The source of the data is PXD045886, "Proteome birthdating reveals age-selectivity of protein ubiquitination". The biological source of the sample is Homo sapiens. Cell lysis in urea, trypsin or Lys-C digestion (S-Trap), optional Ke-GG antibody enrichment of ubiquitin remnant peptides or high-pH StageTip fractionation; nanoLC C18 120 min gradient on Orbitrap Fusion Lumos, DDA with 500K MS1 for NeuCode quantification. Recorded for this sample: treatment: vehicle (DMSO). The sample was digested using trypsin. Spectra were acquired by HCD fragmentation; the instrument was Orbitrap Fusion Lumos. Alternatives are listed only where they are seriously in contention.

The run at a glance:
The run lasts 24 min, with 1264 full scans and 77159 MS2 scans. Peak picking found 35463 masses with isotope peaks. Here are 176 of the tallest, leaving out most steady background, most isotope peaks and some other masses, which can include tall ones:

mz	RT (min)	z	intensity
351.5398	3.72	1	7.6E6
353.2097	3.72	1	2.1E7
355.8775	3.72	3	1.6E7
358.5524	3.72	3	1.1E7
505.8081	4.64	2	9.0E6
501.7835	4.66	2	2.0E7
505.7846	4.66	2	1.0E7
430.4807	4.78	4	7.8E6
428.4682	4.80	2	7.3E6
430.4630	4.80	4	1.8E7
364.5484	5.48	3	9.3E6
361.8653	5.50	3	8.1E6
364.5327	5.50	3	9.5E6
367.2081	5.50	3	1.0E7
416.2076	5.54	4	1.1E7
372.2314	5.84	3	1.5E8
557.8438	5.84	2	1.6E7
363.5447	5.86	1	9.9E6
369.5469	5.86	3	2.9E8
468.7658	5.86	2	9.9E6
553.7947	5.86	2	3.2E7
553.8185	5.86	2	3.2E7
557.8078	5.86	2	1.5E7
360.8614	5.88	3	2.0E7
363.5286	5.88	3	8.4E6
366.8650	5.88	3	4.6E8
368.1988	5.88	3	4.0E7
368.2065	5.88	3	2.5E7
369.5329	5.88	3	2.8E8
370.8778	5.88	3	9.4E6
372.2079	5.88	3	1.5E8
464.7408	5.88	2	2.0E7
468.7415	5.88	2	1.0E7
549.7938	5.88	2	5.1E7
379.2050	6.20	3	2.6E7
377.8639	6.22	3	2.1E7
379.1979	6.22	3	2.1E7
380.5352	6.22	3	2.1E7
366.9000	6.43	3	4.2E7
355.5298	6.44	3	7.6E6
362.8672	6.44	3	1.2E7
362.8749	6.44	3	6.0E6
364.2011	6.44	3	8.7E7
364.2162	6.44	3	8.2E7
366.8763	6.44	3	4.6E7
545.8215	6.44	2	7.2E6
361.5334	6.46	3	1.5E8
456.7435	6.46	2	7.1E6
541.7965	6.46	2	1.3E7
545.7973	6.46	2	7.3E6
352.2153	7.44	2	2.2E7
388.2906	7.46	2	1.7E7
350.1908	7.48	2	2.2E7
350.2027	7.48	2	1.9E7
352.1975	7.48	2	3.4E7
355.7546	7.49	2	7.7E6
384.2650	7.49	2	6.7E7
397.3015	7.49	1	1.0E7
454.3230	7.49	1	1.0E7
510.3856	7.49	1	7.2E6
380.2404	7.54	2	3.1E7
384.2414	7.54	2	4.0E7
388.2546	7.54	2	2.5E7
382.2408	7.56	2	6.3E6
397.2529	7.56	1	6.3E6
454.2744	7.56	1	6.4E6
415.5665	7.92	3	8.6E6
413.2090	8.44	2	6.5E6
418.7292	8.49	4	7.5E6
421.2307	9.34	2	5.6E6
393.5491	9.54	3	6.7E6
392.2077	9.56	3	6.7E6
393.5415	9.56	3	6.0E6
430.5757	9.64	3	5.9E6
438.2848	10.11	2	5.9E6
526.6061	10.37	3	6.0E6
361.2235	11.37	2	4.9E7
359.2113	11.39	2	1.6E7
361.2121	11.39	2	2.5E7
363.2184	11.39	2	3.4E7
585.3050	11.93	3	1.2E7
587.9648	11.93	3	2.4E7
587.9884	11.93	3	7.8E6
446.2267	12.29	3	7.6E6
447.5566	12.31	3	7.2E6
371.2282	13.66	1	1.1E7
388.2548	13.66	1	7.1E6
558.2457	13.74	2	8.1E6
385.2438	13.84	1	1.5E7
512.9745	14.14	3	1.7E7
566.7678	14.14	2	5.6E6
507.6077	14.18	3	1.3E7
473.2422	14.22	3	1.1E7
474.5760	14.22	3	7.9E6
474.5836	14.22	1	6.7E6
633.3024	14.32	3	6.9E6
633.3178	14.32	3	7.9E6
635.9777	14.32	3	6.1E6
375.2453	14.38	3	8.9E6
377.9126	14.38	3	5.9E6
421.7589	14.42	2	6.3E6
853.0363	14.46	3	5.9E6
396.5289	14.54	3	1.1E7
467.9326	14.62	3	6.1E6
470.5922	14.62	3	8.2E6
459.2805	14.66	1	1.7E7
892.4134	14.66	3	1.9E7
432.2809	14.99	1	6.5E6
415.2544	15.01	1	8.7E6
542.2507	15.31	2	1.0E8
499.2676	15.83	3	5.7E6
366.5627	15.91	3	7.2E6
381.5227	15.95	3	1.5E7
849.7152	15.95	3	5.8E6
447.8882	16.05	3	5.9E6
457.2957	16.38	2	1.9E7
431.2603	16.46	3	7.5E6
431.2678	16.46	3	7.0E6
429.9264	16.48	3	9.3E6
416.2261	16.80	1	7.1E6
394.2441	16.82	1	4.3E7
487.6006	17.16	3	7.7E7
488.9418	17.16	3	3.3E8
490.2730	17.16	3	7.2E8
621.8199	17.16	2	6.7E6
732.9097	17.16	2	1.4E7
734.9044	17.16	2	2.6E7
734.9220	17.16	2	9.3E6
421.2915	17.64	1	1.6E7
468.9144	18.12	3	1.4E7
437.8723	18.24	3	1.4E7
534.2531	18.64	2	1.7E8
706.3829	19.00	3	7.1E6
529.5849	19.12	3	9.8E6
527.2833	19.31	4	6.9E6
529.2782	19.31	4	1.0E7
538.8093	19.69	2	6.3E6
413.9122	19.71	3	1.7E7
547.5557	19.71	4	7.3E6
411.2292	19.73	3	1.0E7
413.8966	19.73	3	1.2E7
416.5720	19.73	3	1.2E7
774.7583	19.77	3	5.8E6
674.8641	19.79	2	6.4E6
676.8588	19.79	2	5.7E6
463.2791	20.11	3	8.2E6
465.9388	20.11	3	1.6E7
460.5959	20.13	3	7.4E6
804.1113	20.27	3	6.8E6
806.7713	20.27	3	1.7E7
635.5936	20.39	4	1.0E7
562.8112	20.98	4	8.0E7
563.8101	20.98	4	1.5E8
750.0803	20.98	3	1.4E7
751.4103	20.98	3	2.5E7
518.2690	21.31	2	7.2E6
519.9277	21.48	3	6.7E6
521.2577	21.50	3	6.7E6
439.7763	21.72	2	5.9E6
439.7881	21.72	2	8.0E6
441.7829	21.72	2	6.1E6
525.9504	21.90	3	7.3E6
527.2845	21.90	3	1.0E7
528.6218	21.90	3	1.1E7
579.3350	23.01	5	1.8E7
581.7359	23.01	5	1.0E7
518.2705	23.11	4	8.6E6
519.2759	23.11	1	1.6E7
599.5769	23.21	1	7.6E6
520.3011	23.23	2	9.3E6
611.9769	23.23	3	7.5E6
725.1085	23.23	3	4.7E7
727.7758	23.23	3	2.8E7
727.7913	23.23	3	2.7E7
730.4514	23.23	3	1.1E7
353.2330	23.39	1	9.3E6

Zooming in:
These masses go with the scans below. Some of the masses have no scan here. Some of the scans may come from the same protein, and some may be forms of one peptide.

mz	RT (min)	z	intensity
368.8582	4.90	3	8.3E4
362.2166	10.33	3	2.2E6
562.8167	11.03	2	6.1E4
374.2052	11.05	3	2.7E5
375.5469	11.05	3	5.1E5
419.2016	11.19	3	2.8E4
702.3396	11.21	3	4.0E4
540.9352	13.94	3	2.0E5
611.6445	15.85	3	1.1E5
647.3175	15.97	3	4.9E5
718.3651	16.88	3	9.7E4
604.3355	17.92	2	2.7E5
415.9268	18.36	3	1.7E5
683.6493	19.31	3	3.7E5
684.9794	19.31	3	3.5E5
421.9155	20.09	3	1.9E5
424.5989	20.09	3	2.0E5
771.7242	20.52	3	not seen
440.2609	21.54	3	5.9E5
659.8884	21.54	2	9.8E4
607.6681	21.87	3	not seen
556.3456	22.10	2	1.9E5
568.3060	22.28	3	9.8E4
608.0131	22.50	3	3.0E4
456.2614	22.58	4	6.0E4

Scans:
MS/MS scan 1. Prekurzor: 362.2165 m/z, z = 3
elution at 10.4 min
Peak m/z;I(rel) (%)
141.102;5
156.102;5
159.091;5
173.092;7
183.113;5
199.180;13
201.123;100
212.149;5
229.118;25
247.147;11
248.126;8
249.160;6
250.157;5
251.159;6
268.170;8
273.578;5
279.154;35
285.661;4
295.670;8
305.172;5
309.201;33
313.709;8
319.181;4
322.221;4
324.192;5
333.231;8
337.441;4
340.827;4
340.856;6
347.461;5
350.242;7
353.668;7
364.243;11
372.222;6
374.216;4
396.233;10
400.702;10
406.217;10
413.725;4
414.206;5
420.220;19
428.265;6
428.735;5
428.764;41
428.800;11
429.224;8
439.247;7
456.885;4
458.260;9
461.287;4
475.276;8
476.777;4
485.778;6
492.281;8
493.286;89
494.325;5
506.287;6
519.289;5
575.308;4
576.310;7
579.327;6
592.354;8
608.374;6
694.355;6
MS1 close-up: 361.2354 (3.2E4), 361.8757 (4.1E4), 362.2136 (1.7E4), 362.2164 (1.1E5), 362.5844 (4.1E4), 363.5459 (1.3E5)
Fragment assignments: -
Suggested sequence: none found

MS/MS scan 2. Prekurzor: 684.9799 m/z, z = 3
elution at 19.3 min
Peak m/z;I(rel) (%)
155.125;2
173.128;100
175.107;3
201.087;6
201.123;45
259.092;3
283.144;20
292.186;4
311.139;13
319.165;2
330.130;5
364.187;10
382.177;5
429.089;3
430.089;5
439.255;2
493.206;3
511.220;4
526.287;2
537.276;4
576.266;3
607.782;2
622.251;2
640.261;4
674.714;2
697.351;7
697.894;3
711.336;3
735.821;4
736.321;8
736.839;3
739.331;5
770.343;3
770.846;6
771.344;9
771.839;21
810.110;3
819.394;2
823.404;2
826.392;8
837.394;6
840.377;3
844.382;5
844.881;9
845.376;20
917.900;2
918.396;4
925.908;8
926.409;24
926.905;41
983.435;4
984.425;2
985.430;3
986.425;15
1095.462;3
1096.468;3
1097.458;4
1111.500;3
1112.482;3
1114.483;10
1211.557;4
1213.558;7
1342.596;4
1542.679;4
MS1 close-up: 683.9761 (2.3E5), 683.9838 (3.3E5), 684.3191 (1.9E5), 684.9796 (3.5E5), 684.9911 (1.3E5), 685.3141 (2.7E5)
Fragment assignments: 155.125 y1 +K(+8), 292.186 y2 +H, 439.255 y3 +F, 526.287 y4 +S, 697.351 y6 +GN, 826.392 y7 +E, 986.425 y8 +C(cam), 1114.483 y9 +Q, 1213.558 y10 +V, 1342.596 y11 +E, 736.321 y12++ +E, 1542.679 y13 +A, 771.839 y13++, 845.376 y14++ +F, 926.905 y15++ +Y, 201.123 b2 +TV, 364.187 b3 +Y, 711.336 b6 +FAE, 840.377 b7 +E, 1096.468 y9-H2O, 1097.458 y9-NH3, 917.900 y15-H2O++, 918.396 y15-NH3++, 173.128 a2, 201.087 int(AE), 259.092 int(EE), 283.144 int(YF-CO), 311.139 int(YF), 330.130 int(AEE), 382.177 int(YFA), 511.220 int(YFAE)
Suggested sequence: TVYFAEEVQC(cam)EGNSFHK(+8), almost certain, 99%
From: Cysteine and glycine-rich protein 1 (CSRP1, P21291)

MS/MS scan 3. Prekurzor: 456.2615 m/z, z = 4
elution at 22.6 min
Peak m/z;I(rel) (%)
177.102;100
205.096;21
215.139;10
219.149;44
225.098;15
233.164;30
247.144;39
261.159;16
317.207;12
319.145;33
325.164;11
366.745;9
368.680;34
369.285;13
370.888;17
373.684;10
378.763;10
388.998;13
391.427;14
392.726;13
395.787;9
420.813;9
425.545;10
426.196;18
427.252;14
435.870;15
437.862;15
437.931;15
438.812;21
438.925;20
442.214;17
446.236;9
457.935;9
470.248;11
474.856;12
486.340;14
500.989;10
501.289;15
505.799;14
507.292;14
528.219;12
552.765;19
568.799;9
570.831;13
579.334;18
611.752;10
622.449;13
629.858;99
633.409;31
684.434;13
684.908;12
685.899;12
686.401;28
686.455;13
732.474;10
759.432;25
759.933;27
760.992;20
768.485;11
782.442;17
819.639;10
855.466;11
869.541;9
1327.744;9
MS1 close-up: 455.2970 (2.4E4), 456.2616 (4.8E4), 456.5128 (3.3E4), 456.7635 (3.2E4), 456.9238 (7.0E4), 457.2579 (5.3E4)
Fragment assignments: 505.799 y8++, 579.334 y9++ +F, 629.858 y10++ +T, 686.401 y11++ +I, 457.935 y11+++, 759.933 y12++ +F, 205.096 b2 +GF, 177.102 a2, 507.292 int(FVFI)
Suggested sequence: GFVFITFK(+8)EEEPVK(+8)K(+8), more likely than not, 65%
From: Heterogeneous nuclear ribonucleoprotein A/B (HNRNPAB, Q99729), if the peptide is right

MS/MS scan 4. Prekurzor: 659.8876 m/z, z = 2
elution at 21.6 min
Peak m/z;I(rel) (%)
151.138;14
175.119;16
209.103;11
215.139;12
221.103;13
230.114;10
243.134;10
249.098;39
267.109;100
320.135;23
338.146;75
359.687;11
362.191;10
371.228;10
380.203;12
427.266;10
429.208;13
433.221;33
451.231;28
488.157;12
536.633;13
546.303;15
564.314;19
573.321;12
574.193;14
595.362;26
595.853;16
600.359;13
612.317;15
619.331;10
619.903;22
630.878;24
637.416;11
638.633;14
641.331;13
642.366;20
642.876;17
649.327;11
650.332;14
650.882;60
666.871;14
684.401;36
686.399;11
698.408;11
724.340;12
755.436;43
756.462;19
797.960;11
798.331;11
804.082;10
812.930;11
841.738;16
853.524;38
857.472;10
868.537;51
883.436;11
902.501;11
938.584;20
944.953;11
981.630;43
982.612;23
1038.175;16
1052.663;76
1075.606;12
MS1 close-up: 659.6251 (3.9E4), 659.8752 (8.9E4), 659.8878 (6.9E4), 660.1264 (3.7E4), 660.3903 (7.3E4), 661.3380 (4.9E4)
Fragment assignments: 151.138 y1 +K(+4), 868.537 y8, 981.630 y9 +L, 1052.663 y10 +A, 595.362 y11++ +H, 267.109 b2 +EH, 338.146 b3 +A, 451.231 b4 +L, 564.314 b5 +L, 249.098 b2-H2O, 320.135 b3-H2O, 433.221 b4-H2O, 546.303 b5-H2O, 650.882 precursor-H2O++, 209.103 int(HA), 215.139 int(TL), 371.228 int(TLGV)
Suggested sequence: EHALLAYTLGVK(+4), almost certain, 99%
From: Elongation factor 1-alpha 1 (EEF1A1, P68104) (or a close relative)

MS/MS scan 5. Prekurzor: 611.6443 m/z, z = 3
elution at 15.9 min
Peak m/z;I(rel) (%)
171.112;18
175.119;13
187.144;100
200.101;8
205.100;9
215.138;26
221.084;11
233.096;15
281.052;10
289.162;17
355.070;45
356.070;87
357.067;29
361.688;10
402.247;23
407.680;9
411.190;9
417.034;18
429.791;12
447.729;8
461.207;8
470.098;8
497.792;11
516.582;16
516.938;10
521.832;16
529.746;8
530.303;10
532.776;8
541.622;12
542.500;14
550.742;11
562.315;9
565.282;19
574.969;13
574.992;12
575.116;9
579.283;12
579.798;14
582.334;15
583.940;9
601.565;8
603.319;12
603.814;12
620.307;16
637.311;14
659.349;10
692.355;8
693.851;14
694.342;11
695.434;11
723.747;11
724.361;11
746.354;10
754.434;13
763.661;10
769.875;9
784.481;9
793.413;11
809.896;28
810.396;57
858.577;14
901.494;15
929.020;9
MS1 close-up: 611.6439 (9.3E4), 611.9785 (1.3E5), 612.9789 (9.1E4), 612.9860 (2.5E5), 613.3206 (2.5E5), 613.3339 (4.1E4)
Fragment assignments: 175.119 y1 +R, 289.162 y2 +N, 402.247 y3 +L, 530.303 y4 +Q, 659.349 y5 +E, 901.494 y6 +K(gg), 579.798 y8++ +EQ, 637.311 y9++ +D, 693.851 y10++ +L, 809.896 y12++ +TM, 215.138 b2 +TI, 579.283 b9-NH3++, 187.144 a2, 461.207 int(TMLD)
Suggested sequence: TITMLDEQK(gg)EQLNR, almost certain, 99%
From: Synaptosomal-associated protein 23 (SNAP23, O00161)

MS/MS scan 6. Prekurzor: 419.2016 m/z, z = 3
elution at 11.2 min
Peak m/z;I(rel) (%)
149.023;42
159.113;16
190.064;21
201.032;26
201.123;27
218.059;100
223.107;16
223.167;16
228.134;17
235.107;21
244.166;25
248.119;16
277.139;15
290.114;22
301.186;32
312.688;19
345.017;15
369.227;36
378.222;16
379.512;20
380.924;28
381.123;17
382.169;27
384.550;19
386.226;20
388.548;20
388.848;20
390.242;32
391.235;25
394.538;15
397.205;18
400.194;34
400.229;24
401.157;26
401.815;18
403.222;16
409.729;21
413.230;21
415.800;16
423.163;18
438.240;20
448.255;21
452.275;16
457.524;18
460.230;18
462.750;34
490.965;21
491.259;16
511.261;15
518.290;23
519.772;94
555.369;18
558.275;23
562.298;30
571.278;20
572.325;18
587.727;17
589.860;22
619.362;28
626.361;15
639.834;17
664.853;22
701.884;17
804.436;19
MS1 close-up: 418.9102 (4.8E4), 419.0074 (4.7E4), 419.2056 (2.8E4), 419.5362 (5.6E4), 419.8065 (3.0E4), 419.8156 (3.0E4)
Fragment assignments: 244.166 y2 +PK, 301.186 y3 +G, 448.255 y4 +F, 562.298 y5 +N, 804.436 y6 +K(gg), 438.240 y7++ +A, 519.772 y8++ +Y, 400.194 y9+++ +C(cam), 218.059 b2 +GC(cam), 381.123 b3 +Y, 511.261 y8-NH3++, 190.064 a2
Suggested sequence: GC(cam)YAK(gg)NFGPK, almost certain, 99%
From: Cysteine and glycine-rich protein 1 (CSRP1, P21291) (or a close relative)

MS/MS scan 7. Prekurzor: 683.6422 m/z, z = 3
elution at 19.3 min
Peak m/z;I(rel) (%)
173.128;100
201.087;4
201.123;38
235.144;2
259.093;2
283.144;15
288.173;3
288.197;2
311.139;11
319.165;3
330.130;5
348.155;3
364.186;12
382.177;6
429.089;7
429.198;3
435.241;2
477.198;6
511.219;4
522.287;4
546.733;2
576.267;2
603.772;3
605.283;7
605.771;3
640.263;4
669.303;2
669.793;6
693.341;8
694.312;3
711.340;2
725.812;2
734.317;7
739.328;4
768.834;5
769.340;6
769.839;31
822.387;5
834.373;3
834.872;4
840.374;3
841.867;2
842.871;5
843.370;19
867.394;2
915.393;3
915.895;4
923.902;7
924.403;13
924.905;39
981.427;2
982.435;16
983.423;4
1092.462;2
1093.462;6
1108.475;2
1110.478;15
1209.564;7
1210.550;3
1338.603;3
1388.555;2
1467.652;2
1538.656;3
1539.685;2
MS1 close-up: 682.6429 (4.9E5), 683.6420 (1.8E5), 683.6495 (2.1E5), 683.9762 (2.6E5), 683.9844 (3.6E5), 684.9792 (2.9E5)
Against scan 2, this peptide measures about 4.01 Da lighter. Recurring here: that scan's b2, b3, b6 and b7. Shifted by that mass, divided by the ion's charge: that scan's y4 to 522.287, y9 to 1110.478, y10 to 1209.564, y11 to 1338.603, y12++ to 734.317.
Fragment assignments: 288.197 y2 +HK(+4), 522.287 y4 +SF, 982.435 y8, 1110.478 y9 +Q, 1209.564 y10 +V, 605.283 y10++, 1338.603 y11 +E, 669.793 y11++, 1467.652 y12 +E, 734.317 y12++, 1538.656 y13 +A, 769.839 y13++, 843.370 y14++ +F, 924.905 y15++ +Y, 201.123 b2 +TV, 364.186 b3 +Y, 711.340 b6 +FAE, 840.374 b7 +E, 1092.462 y9-H2O, 1093.462 y9-NH3, 725.812 y12-NH3++, 834.373 y14-H2O++, 834.872 y14-NH3++, 915.895 y15-H2O++, 173.128 a2, 201.087 int(AE), 259.093 int(EE), 283.144 int(YF-CO), 311.139 int(YF), 330.130 int(AEE), 348.155 int(FAE), 382.177 int(YFA), 429.198 int(AEEV), 477.198 int(FAEE), 511.219 int(YFAE)
Suggested sequence: TVYFAEEVQC(cam)EGNSFHK(+4), highly likely, 90%
From: Cysteine and glycine-rich protein 1 (CSRP1, P21291)

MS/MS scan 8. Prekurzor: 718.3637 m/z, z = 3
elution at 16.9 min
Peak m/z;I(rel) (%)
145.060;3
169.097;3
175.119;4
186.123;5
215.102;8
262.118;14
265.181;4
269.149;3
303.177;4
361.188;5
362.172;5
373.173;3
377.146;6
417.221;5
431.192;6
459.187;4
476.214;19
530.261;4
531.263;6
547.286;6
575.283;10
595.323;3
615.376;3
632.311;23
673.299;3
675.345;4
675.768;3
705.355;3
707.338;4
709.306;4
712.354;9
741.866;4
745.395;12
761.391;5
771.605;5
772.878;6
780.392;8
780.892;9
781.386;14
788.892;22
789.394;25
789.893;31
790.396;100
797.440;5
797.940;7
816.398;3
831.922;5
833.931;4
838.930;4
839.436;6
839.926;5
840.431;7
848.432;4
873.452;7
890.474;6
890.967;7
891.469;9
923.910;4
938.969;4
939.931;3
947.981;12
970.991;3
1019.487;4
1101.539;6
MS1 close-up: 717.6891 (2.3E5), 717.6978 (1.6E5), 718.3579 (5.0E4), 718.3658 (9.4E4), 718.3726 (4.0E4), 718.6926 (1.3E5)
Fragment assignments: -
Suggested sequence: unknown

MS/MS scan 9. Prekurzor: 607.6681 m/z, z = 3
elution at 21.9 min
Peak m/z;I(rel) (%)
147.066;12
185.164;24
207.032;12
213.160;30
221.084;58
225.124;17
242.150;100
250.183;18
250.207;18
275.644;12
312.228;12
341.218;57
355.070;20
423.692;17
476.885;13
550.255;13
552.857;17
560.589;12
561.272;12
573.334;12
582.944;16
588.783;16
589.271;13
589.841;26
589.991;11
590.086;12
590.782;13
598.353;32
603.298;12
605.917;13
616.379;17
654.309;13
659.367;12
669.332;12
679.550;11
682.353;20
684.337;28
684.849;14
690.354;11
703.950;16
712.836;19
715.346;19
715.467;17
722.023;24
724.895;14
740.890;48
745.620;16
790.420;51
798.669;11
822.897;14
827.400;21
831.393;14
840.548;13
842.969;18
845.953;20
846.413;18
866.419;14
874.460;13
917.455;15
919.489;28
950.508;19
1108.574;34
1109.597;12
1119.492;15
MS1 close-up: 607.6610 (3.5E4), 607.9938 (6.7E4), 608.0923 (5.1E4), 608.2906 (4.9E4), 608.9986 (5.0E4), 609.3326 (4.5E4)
Fragment assignments: 250.207 y2 +VK(+4), 950.508 y8, 1108.574 y10 +SA, 684.337 y12++ +VC(cam), 740.890 y13++ +I, 790.420 y14++ +V, 242.150 b2 +LQ, 341.218 b3 +V, 845.953 y15-NH3++, 225.124 b2-NH3, 827.400 b15-NH3++, 312.228 int(VIV)
Suggested sequence: LQVIVC(cam)SATLHSFDVK(+4), about even, 55%
From: ATP-dependent RNA helicase DDX1 (DDX1, Q92499), if the peptide is right

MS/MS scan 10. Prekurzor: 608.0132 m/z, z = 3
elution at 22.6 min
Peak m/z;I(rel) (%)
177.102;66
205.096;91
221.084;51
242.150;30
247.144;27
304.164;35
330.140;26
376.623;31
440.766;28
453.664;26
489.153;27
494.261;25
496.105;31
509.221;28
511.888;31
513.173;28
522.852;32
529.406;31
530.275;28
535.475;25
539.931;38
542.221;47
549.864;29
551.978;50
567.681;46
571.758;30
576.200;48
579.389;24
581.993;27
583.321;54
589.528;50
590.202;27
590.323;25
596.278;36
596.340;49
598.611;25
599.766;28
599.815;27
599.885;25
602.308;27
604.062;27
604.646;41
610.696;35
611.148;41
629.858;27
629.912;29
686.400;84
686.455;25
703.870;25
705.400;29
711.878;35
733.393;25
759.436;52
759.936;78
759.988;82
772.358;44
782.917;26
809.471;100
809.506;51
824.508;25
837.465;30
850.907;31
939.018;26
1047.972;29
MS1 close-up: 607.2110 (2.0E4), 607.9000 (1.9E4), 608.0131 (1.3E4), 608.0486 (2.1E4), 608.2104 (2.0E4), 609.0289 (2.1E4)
Fragment assignments: 629.858 y10++, 686.400 y11++ +I, 759.936 y12++ +F, 809.471 y13++ +V, 205.096 b2 +GF, 304.164 b3 +V, 177.102 a2
Suggested sequence: GFVFITFK(+8)EEEPVK(+8)K(+8), about even, 40%
From: Heterogeneous nuclear ribonucleoprotein A/B (HNRNPAB, Q99729), if the peptide is right

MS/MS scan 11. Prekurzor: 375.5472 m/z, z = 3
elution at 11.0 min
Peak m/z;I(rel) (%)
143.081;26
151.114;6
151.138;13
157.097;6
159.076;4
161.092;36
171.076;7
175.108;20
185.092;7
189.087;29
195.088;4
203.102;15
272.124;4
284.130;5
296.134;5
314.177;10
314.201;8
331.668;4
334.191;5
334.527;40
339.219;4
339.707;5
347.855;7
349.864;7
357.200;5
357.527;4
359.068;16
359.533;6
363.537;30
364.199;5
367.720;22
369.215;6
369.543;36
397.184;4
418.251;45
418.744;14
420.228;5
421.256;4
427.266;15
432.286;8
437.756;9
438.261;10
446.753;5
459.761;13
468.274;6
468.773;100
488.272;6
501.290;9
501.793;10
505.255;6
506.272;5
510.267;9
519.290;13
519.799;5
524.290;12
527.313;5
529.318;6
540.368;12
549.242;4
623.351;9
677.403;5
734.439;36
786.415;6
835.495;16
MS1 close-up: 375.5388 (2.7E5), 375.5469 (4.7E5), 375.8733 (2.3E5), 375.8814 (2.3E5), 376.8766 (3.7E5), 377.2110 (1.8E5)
Fragment assignments: 151.138 y1 +K(+4), 314.201 y2 +Y, 540.368 y4 +LI, 339.219 y5++ +H, 734.439 y6 +G, 835.495 y7 +T, 418.251 y7++, 468.773 y8++ +T, 189.087 b2 +ST, 171.076 b2-H2O, 272.124 b3-H2O, 284.130 b6-H2O++, 161.092 a2, 369.543 precursor-H2O+++, 159.076 int(TG), 175.108 int(TT-CO), 185.092 int(TT-H2O), 195.088 int(GH), 203.102 int(TT), 296.134 int(TGH), 397.184 int(TTGH), 421.256 int(GHLI)
Suggested sequence: STTTGHLIYK(+4), almost certain, 99%
From: Elongation factor 1-alpha 1 (EEF1A1, P68104) (or a close relative)

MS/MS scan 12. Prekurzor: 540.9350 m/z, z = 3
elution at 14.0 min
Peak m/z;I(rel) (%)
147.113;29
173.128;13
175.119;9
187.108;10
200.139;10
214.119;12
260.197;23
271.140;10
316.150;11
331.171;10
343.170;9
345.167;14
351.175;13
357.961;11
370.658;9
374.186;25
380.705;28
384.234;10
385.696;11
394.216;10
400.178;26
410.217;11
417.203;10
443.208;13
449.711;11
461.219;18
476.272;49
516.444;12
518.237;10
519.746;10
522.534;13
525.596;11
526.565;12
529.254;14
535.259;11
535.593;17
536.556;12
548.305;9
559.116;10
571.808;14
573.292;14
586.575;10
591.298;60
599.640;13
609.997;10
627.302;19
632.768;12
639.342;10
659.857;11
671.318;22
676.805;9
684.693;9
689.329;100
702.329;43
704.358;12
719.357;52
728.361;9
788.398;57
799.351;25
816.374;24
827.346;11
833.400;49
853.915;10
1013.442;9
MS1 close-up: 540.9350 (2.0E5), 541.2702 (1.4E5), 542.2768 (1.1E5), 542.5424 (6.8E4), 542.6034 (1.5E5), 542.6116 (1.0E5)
Fragment assignments: 147.113 y1 +K, 260.197 y2 +L, 476.272 y4 +SE, 591.298 y5 +D, 719.357 y6 +Q, 833.400 y7 +N, 417.203 y7++, 374.186 b2 +MK(gg), 461.219 b3 +S, 689.329 b5 +LD, 345.167 b5++, 788.398 b6 +V, 573.292 y5-H2O, 702.329 y6-NH3, 351.175 y6-H2O++, 816.374 y7-NH3, 443.208 b3-H2O, 671.318 b5-H2O, 385.696 b6-H2O++, 535.259 precursor-NH3+++, 214.119 int(VN), 316.150 int(SLD), 535.593 precursor-NH3+++ isotope
Suggested sequence: MK(gg)SLDVNQDSELK, almost certain, 99%
From: Protein S100-A13 (S100A13, Q99584)

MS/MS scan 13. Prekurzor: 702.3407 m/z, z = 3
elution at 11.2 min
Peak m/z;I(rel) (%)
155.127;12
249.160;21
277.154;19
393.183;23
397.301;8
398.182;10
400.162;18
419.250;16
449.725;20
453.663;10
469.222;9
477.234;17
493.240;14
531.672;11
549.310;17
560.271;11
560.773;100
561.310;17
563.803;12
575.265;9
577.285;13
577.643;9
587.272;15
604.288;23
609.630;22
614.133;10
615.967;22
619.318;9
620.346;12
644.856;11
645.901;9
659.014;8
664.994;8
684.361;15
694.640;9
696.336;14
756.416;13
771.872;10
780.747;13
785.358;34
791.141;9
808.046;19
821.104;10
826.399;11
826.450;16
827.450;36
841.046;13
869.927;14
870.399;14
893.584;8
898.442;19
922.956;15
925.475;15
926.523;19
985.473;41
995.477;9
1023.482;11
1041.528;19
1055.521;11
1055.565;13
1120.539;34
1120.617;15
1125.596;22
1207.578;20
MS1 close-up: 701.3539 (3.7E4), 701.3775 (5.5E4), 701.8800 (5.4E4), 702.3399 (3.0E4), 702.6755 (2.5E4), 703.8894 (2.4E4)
Fragment assignments: -
Suggested sequence: unidentified

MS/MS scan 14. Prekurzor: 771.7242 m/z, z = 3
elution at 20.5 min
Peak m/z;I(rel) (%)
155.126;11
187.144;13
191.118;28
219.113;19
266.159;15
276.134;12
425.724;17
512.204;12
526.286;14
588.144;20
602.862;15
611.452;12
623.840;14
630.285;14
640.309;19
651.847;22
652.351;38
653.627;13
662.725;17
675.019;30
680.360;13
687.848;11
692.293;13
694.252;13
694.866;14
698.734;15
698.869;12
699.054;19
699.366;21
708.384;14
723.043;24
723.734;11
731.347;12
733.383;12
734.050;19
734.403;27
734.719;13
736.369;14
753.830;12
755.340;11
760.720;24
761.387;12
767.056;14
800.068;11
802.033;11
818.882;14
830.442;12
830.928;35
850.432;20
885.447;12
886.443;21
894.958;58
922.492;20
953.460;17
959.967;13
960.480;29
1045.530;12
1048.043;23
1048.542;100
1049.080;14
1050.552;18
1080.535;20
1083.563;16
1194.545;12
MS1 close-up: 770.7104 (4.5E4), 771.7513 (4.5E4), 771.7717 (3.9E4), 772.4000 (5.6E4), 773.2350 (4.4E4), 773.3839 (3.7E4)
Fragment assignments: -
Suggested sequence: unassigned

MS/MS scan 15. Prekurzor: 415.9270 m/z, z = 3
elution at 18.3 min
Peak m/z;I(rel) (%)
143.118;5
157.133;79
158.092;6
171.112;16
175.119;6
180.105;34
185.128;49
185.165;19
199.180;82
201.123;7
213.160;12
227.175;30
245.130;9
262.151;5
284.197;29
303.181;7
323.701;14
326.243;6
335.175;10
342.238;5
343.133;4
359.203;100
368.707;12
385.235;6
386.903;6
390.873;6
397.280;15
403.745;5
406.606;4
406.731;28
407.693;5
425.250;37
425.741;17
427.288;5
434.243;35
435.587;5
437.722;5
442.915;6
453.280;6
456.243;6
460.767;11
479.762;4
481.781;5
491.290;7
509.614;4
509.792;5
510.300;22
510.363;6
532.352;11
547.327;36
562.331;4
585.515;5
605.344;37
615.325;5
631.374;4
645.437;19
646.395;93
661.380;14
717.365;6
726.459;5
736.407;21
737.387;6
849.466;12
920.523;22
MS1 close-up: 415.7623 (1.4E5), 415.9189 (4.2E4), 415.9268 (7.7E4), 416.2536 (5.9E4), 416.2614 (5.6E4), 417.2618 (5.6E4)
Fragment assignments: 185.128 y1 +R(+10), 736.407 y6, 368.707 y6++, 425.250 y7++ +I, 510.300 y9++ +GI, 227.175 b2 +LI, 284.197 b3 +G, 397.280 b4 +I, 510.363 b5 +I, 605.344 y5-NH3, 199.180 a2
Suggested sequence: LIGIINK(+8)TEAR(+10), highly likely, 95%
From: Cilia- and flagella-associated protein 46 (CFAP46, Q8IYW2)

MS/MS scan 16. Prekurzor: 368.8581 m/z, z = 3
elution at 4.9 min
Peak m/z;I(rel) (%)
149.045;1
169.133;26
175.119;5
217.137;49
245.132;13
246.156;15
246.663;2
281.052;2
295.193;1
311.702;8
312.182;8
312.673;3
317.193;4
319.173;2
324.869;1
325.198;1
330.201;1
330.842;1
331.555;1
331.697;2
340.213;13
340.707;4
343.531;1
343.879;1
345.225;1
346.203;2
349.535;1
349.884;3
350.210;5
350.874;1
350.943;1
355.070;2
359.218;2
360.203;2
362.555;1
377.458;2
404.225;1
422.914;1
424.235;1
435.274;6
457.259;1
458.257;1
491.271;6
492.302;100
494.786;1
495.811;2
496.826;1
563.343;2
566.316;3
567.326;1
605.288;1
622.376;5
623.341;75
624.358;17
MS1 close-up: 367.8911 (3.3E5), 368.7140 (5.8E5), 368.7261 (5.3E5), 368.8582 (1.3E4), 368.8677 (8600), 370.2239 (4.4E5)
Fragment assignments: -
Suggested sequence: no confident match

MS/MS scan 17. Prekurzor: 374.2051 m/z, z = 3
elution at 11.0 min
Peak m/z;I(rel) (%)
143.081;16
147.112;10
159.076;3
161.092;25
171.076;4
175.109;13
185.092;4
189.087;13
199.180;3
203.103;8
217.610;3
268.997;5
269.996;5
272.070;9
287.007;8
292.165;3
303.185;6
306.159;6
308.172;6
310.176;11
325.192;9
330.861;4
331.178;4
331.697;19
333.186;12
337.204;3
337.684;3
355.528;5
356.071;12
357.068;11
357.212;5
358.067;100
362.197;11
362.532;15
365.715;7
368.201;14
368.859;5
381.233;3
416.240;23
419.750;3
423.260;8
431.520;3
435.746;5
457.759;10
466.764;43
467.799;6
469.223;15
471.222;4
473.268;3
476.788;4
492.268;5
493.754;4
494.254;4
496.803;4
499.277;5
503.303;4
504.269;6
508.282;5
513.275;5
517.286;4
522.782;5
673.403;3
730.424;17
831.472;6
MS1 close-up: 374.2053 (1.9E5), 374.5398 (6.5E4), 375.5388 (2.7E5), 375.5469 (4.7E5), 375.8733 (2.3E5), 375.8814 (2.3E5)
Relative to scan 11, the neutral mass is about 4.03 Da lighter. Recurring here: that scan's b2. Moved by the same mass, divided by the ion's charge: that scan's y1 to 147.112, y2 to 310.176, y5++ to 337.204, y6 to 730.424, y7 to 831.472.
Fragment assignments: 147.112 y1 +K, 310.176 y2 +Y, 423.260 y3 +I, 673.403 y5 +HL, 337.204 y5++, 730.424 y6 +G, 365.715 y6++, 831.472 y7 +T, 416.240 y7++, 466.764 y8++ +T, 517.286 y9++ +T, 189.087 b2 +ST, 292.165 y2-H2O, 457.759 y8-H2O++, 508.282 y9-H2O++, 171.076 b2-H2O, 161.092 a2, 368.201 precursor-H2O+++, 308.172 int(GHL)
Suggested sequence: STTTGHLIYK, almost certain, 99%
From: Elongation factor 1-alpha 1 (EEF1A1, P68104) (or a close relative)

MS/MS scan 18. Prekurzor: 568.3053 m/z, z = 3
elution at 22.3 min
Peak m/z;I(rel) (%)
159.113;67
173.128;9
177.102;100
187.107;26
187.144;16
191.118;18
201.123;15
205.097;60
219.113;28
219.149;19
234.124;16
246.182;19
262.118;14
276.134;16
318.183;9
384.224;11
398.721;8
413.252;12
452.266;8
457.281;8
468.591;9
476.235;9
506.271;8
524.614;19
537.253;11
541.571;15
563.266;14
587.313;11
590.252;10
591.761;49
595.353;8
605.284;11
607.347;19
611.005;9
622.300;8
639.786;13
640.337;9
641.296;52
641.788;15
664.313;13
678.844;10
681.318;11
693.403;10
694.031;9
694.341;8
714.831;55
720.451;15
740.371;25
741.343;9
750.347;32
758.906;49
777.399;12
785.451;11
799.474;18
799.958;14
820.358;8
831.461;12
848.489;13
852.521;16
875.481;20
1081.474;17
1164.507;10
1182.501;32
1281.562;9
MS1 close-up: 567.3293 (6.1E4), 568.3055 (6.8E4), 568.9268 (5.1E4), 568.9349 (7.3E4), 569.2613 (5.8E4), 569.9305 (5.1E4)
Fragment assignments: 246.182 y2 +VK, 476.235 y4 +DD, 563.266 y5 +S, 664.313 y6 +T, 777.399 y7 +L, 758.906 y12++, 506.271 y12+++, 187.107 b2 +SV, 159.113 a2
Suggested sequence: SVPTWLK(gg)LTSDDVK, highly likely, 90%
From: Small ribosomal subunit protein uS15 (RPS13, P62277)

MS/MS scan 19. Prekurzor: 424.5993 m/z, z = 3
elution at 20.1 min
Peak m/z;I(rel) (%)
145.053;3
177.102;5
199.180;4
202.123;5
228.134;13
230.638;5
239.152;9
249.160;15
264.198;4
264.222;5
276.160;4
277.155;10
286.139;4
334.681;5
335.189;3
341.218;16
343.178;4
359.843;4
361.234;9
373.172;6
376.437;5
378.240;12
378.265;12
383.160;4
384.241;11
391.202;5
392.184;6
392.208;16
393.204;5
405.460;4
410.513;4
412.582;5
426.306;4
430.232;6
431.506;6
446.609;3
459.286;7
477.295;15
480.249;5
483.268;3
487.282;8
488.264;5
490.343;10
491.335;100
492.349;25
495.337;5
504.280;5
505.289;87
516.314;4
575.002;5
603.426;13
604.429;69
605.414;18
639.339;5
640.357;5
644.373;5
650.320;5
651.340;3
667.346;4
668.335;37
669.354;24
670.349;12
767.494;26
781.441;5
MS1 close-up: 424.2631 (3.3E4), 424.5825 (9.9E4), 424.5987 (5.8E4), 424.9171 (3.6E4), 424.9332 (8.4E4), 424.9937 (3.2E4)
Fragment assignments: 264.222 y2 +LK(+4), 378.265 y3 +N, 604.429 y5 +II, 767.494 y6 +Y, 335.189 b3 +K(+4)SD, 392.208 b4 +G, 505.289 b5 +I, 334.681 b6++ +Y, 781.441 b7 +I, 361.234 y3-NH3, 487.282 b5-H2O, 488.264 b5-NH3, 477.295 a5, 286.139 int(DGI), 341.218 int(IIN), 373.172 int(SDGI), 504.280 int(YIIN)
Suggested sequence: K(+4)SDGIYIINLK(+4), almost certain, 99%
From: Small ribosomal subunit protein uS2B (RPSA2, A0A8I5KQE6) (or a close relative)

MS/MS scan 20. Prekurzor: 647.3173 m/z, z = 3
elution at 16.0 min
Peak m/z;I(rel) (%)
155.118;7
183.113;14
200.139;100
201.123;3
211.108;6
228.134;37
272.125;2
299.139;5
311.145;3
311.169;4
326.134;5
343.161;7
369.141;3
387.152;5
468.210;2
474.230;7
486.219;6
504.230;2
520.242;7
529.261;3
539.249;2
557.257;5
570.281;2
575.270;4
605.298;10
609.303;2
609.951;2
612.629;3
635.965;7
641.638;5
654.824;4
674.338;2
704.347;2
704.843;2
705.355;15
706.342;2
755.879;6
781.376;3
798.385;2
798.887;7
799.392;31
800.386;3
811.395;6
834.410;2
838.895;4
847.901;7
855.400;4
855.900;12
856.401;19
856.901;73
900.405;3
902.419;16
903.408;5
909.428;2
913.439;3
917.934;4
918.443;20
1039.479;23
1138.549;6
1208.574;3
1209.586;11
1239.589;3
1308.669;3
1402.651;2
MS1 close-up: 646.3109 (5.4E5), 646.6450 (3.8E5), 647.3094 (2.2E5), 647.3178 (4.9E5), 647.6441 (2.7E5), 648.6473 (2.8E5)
Fragment assignments: 311.169 y2 +C(cam)K(+4), 474.230 y3 +Y, 902.419 y7, 1039.479 y8 +H, 520.242 y8++, 1138.549 y9 +V, 1209.586 y10 +A, 605.298 y10++, 1308.669 y11 +V, 654.824 y11++, 705.355 y12++ +T, 755.879 y13++ +T, 799.392 y14++ +S, 856.901 y15++ +D, 913.439 y16++ +L, 609.303 y16+++, 228.134 b2 +NL, 343.161 b3 +D, 570.281 y4-NH3, 847.901 y15-H2O++, 211.108 b2-NH3, 326.134 b3-NH3, 200.139 a2, 641.638 precursor-NH3+++, 183.113 int(TV-H2O), 201.123 int(TV)
Suggested sequence: NLDSTTVAVHGEEIYC(cam)K(+4), almost certain, 99%
From: Cysteine and glycine-rich protein 1 (CSRP1, P21291)

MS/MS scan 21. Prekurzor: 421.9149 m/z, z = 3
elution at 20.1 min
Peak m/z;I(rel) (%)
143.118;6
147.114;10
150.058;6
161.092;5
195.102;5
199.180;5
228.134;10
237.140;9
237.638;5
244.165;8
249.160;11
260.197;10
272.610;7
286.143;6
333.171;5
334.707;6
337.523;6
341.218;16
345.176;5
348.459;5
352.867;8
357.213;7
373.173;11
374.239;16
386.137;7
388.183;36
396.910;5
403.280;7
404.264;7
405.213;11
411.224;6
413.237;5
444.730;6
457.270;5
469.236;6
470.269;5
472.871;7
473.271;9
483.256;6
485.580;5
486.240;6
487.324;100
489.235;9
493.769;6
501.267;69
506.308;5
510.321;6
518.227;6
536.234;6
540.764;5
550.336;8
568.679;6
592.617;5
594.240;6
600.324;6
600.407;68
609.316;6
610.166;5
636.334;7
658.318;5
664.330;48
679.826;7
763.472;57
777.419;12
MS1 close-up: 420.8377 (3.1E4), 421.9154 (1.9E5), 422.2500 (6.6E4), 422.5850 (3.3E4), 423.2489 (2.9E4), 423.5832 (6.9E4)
Fragment assignments: 147.114 y1 +K, 260.197 y2 +L, 374.239 y3 +N, 487.324 y4 +I, 244.165 y4++, 600.407 y5 +I, 763.472 y6 +Y, 388.183 b4, 501.267 b5 +I, 664.330 b6 +Y, 777.419 b7 +I, 357.213 y3-NH3, 483.256 b5-H2O, 493.769 b9-H2O++, 473.271 a5, 636.334 a6, 228.134 int(IN), 341.218 int(IIN), 373.173 int(SDGI)
Suggested sequence: KSDGIYIINLK, almost certain, 99%
From: Small ribosomal subunit protein uS2B (RPSA2, A0A8I5KQE6) (or a close relative)

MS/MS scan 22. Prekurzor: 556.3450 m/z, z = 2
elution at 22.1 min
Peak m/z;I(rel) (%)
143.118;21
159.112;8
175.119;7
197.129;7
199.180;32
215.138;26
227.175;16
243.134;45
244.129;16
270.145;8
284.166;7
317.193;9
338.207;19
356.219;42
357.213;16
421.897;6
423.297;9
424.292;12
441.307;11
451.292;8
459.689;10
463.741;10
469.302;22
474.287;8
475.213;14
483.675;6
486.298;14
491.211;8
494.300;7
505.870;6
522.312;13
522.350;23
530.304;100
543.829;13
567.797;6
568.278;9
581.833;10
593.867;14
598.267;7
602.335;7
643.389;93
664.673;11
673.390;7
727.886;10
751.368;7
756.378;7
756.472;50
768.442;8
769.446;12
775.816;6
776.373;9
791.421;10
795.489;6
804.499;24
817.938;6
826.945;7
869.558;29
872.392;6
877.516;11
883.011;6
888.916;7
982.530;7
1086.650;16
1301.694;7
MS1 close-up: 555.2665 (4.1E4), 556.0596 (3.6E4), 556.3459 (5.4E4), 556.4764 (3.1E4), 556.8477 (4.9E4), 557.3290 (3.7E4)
Fragment assignments: 175.119 y1 +R, 317.193 y3 +AA, 530.304 y6 +GGV, 643.389 y7 +I, 756.472 y8 +I, 869.558 y9 +L, 243.134 b2 +EL, 356.219 b3 +L, 469.302 b4 +I, 338.207 b3-H2O, 451.292 b4-H2O, 215.138 a2, 441.307 a4, 199.180 int(LL-CO), 227.175 int(LL)
Suggested sequence: ELLIIGGVAAR, almost certain, 99%
From: ATP-dependent RNA helicase DDX1 (DDX1, Q92499)

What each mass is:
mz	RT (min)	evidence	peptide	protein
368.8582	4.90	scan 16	unassigned	-
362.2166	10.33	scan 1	unassigned	-
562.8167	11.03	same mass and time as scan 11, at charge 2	STTTGHLIYK(+4)	EEF1A1 (or a close relative)
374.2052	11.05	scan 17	STTTGHLIYK	EEF1A1 (or a close relative)
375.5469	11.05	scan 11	STTTGHLIYK(+4)	EEF1A1 (or a close relative)
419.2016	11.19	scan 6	GC(cam)YAK(gg)NFGPK	CSRP1 (or a close relative)
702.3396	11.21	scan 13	unassigned	-
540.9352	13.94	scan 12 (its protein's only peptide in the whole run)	MK(gg)SLDVNQDSELK	S100A13 (rests on one peptide)
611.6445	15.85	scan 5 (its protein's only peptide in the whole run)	TITMLDEQK(gg)EQLNR	SNAP23 (rests on one peptide)
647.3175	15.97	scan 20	NLDSTTVAVHGEEIYC(cam)K(+4)	CSRP1
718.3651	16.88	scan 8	unassigned	-
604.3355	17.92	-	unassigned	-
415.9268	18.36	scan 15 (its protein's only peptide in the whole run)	LIGIINK(+8)TEAR(+10)	CFAP46 (rests on one peptide)
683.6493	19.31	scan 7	TVYFAEEVQC(cam)EGNSFHK(+4)	CSRP1
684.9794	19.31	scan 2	TVYFAEEVQC(cam)EGNSFHK(+8)	CSRP1
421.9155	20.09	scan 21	KSDGIYIINLK	RPSA2 (or a close relative)
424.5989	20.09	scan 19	K(+4)SDGIYIINLK(+4)	RPSA2 (or a close relative)
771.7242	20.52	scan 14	unassigned	-
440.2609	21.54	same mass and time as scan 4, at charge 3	EHALLAYTLGVK(+4)	EEF1A1 (or a close relative)
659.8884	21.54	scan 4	EHALLAYTLGVK(+4)	EEF1A1 (or a close relative)
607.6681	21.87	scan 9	LQVIVC(cam)SATLHSFDVK(+4) (uncertain)	DDX1, if the peptide is right
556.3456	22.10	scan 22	ELLIIGGVAAR	DDX1
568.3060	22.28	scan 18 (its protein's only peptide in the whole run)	SVPTWLK(gg)LTSDDVK	RPS13 (rests on one peptide)
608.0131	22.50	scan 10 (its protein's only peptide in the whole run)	GFVFITFK(+8)EEEPVK(+8)K(+8) (only a guess)	HNRNPAB, if the peptide is right (rests on one peptide)
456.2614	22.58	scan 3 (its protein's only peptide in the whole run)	GFVFITFK(+8)EEEPVK(+8)K(+8) (uncertain)	HNRNPAB, if the peptide is right (rests on one peptide)

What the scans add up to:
- Scans 2, 6, 7 and 20: 3 peptides of Cysteine and glycine-rich protein 1 (CSRP1, P21291). These scans cover residues 16-32, 43-59 and 169-178 of its 193 residues. 1 of the peptides could also come from a close relative.
- Scans 4, 11 and 17: 2 peptides of Elongation factor 1-alpha 1 (EEF1A1, P68104). These scans cover residues 21-30 and 135-146 of its 462 residues. Each could also come from a close relative.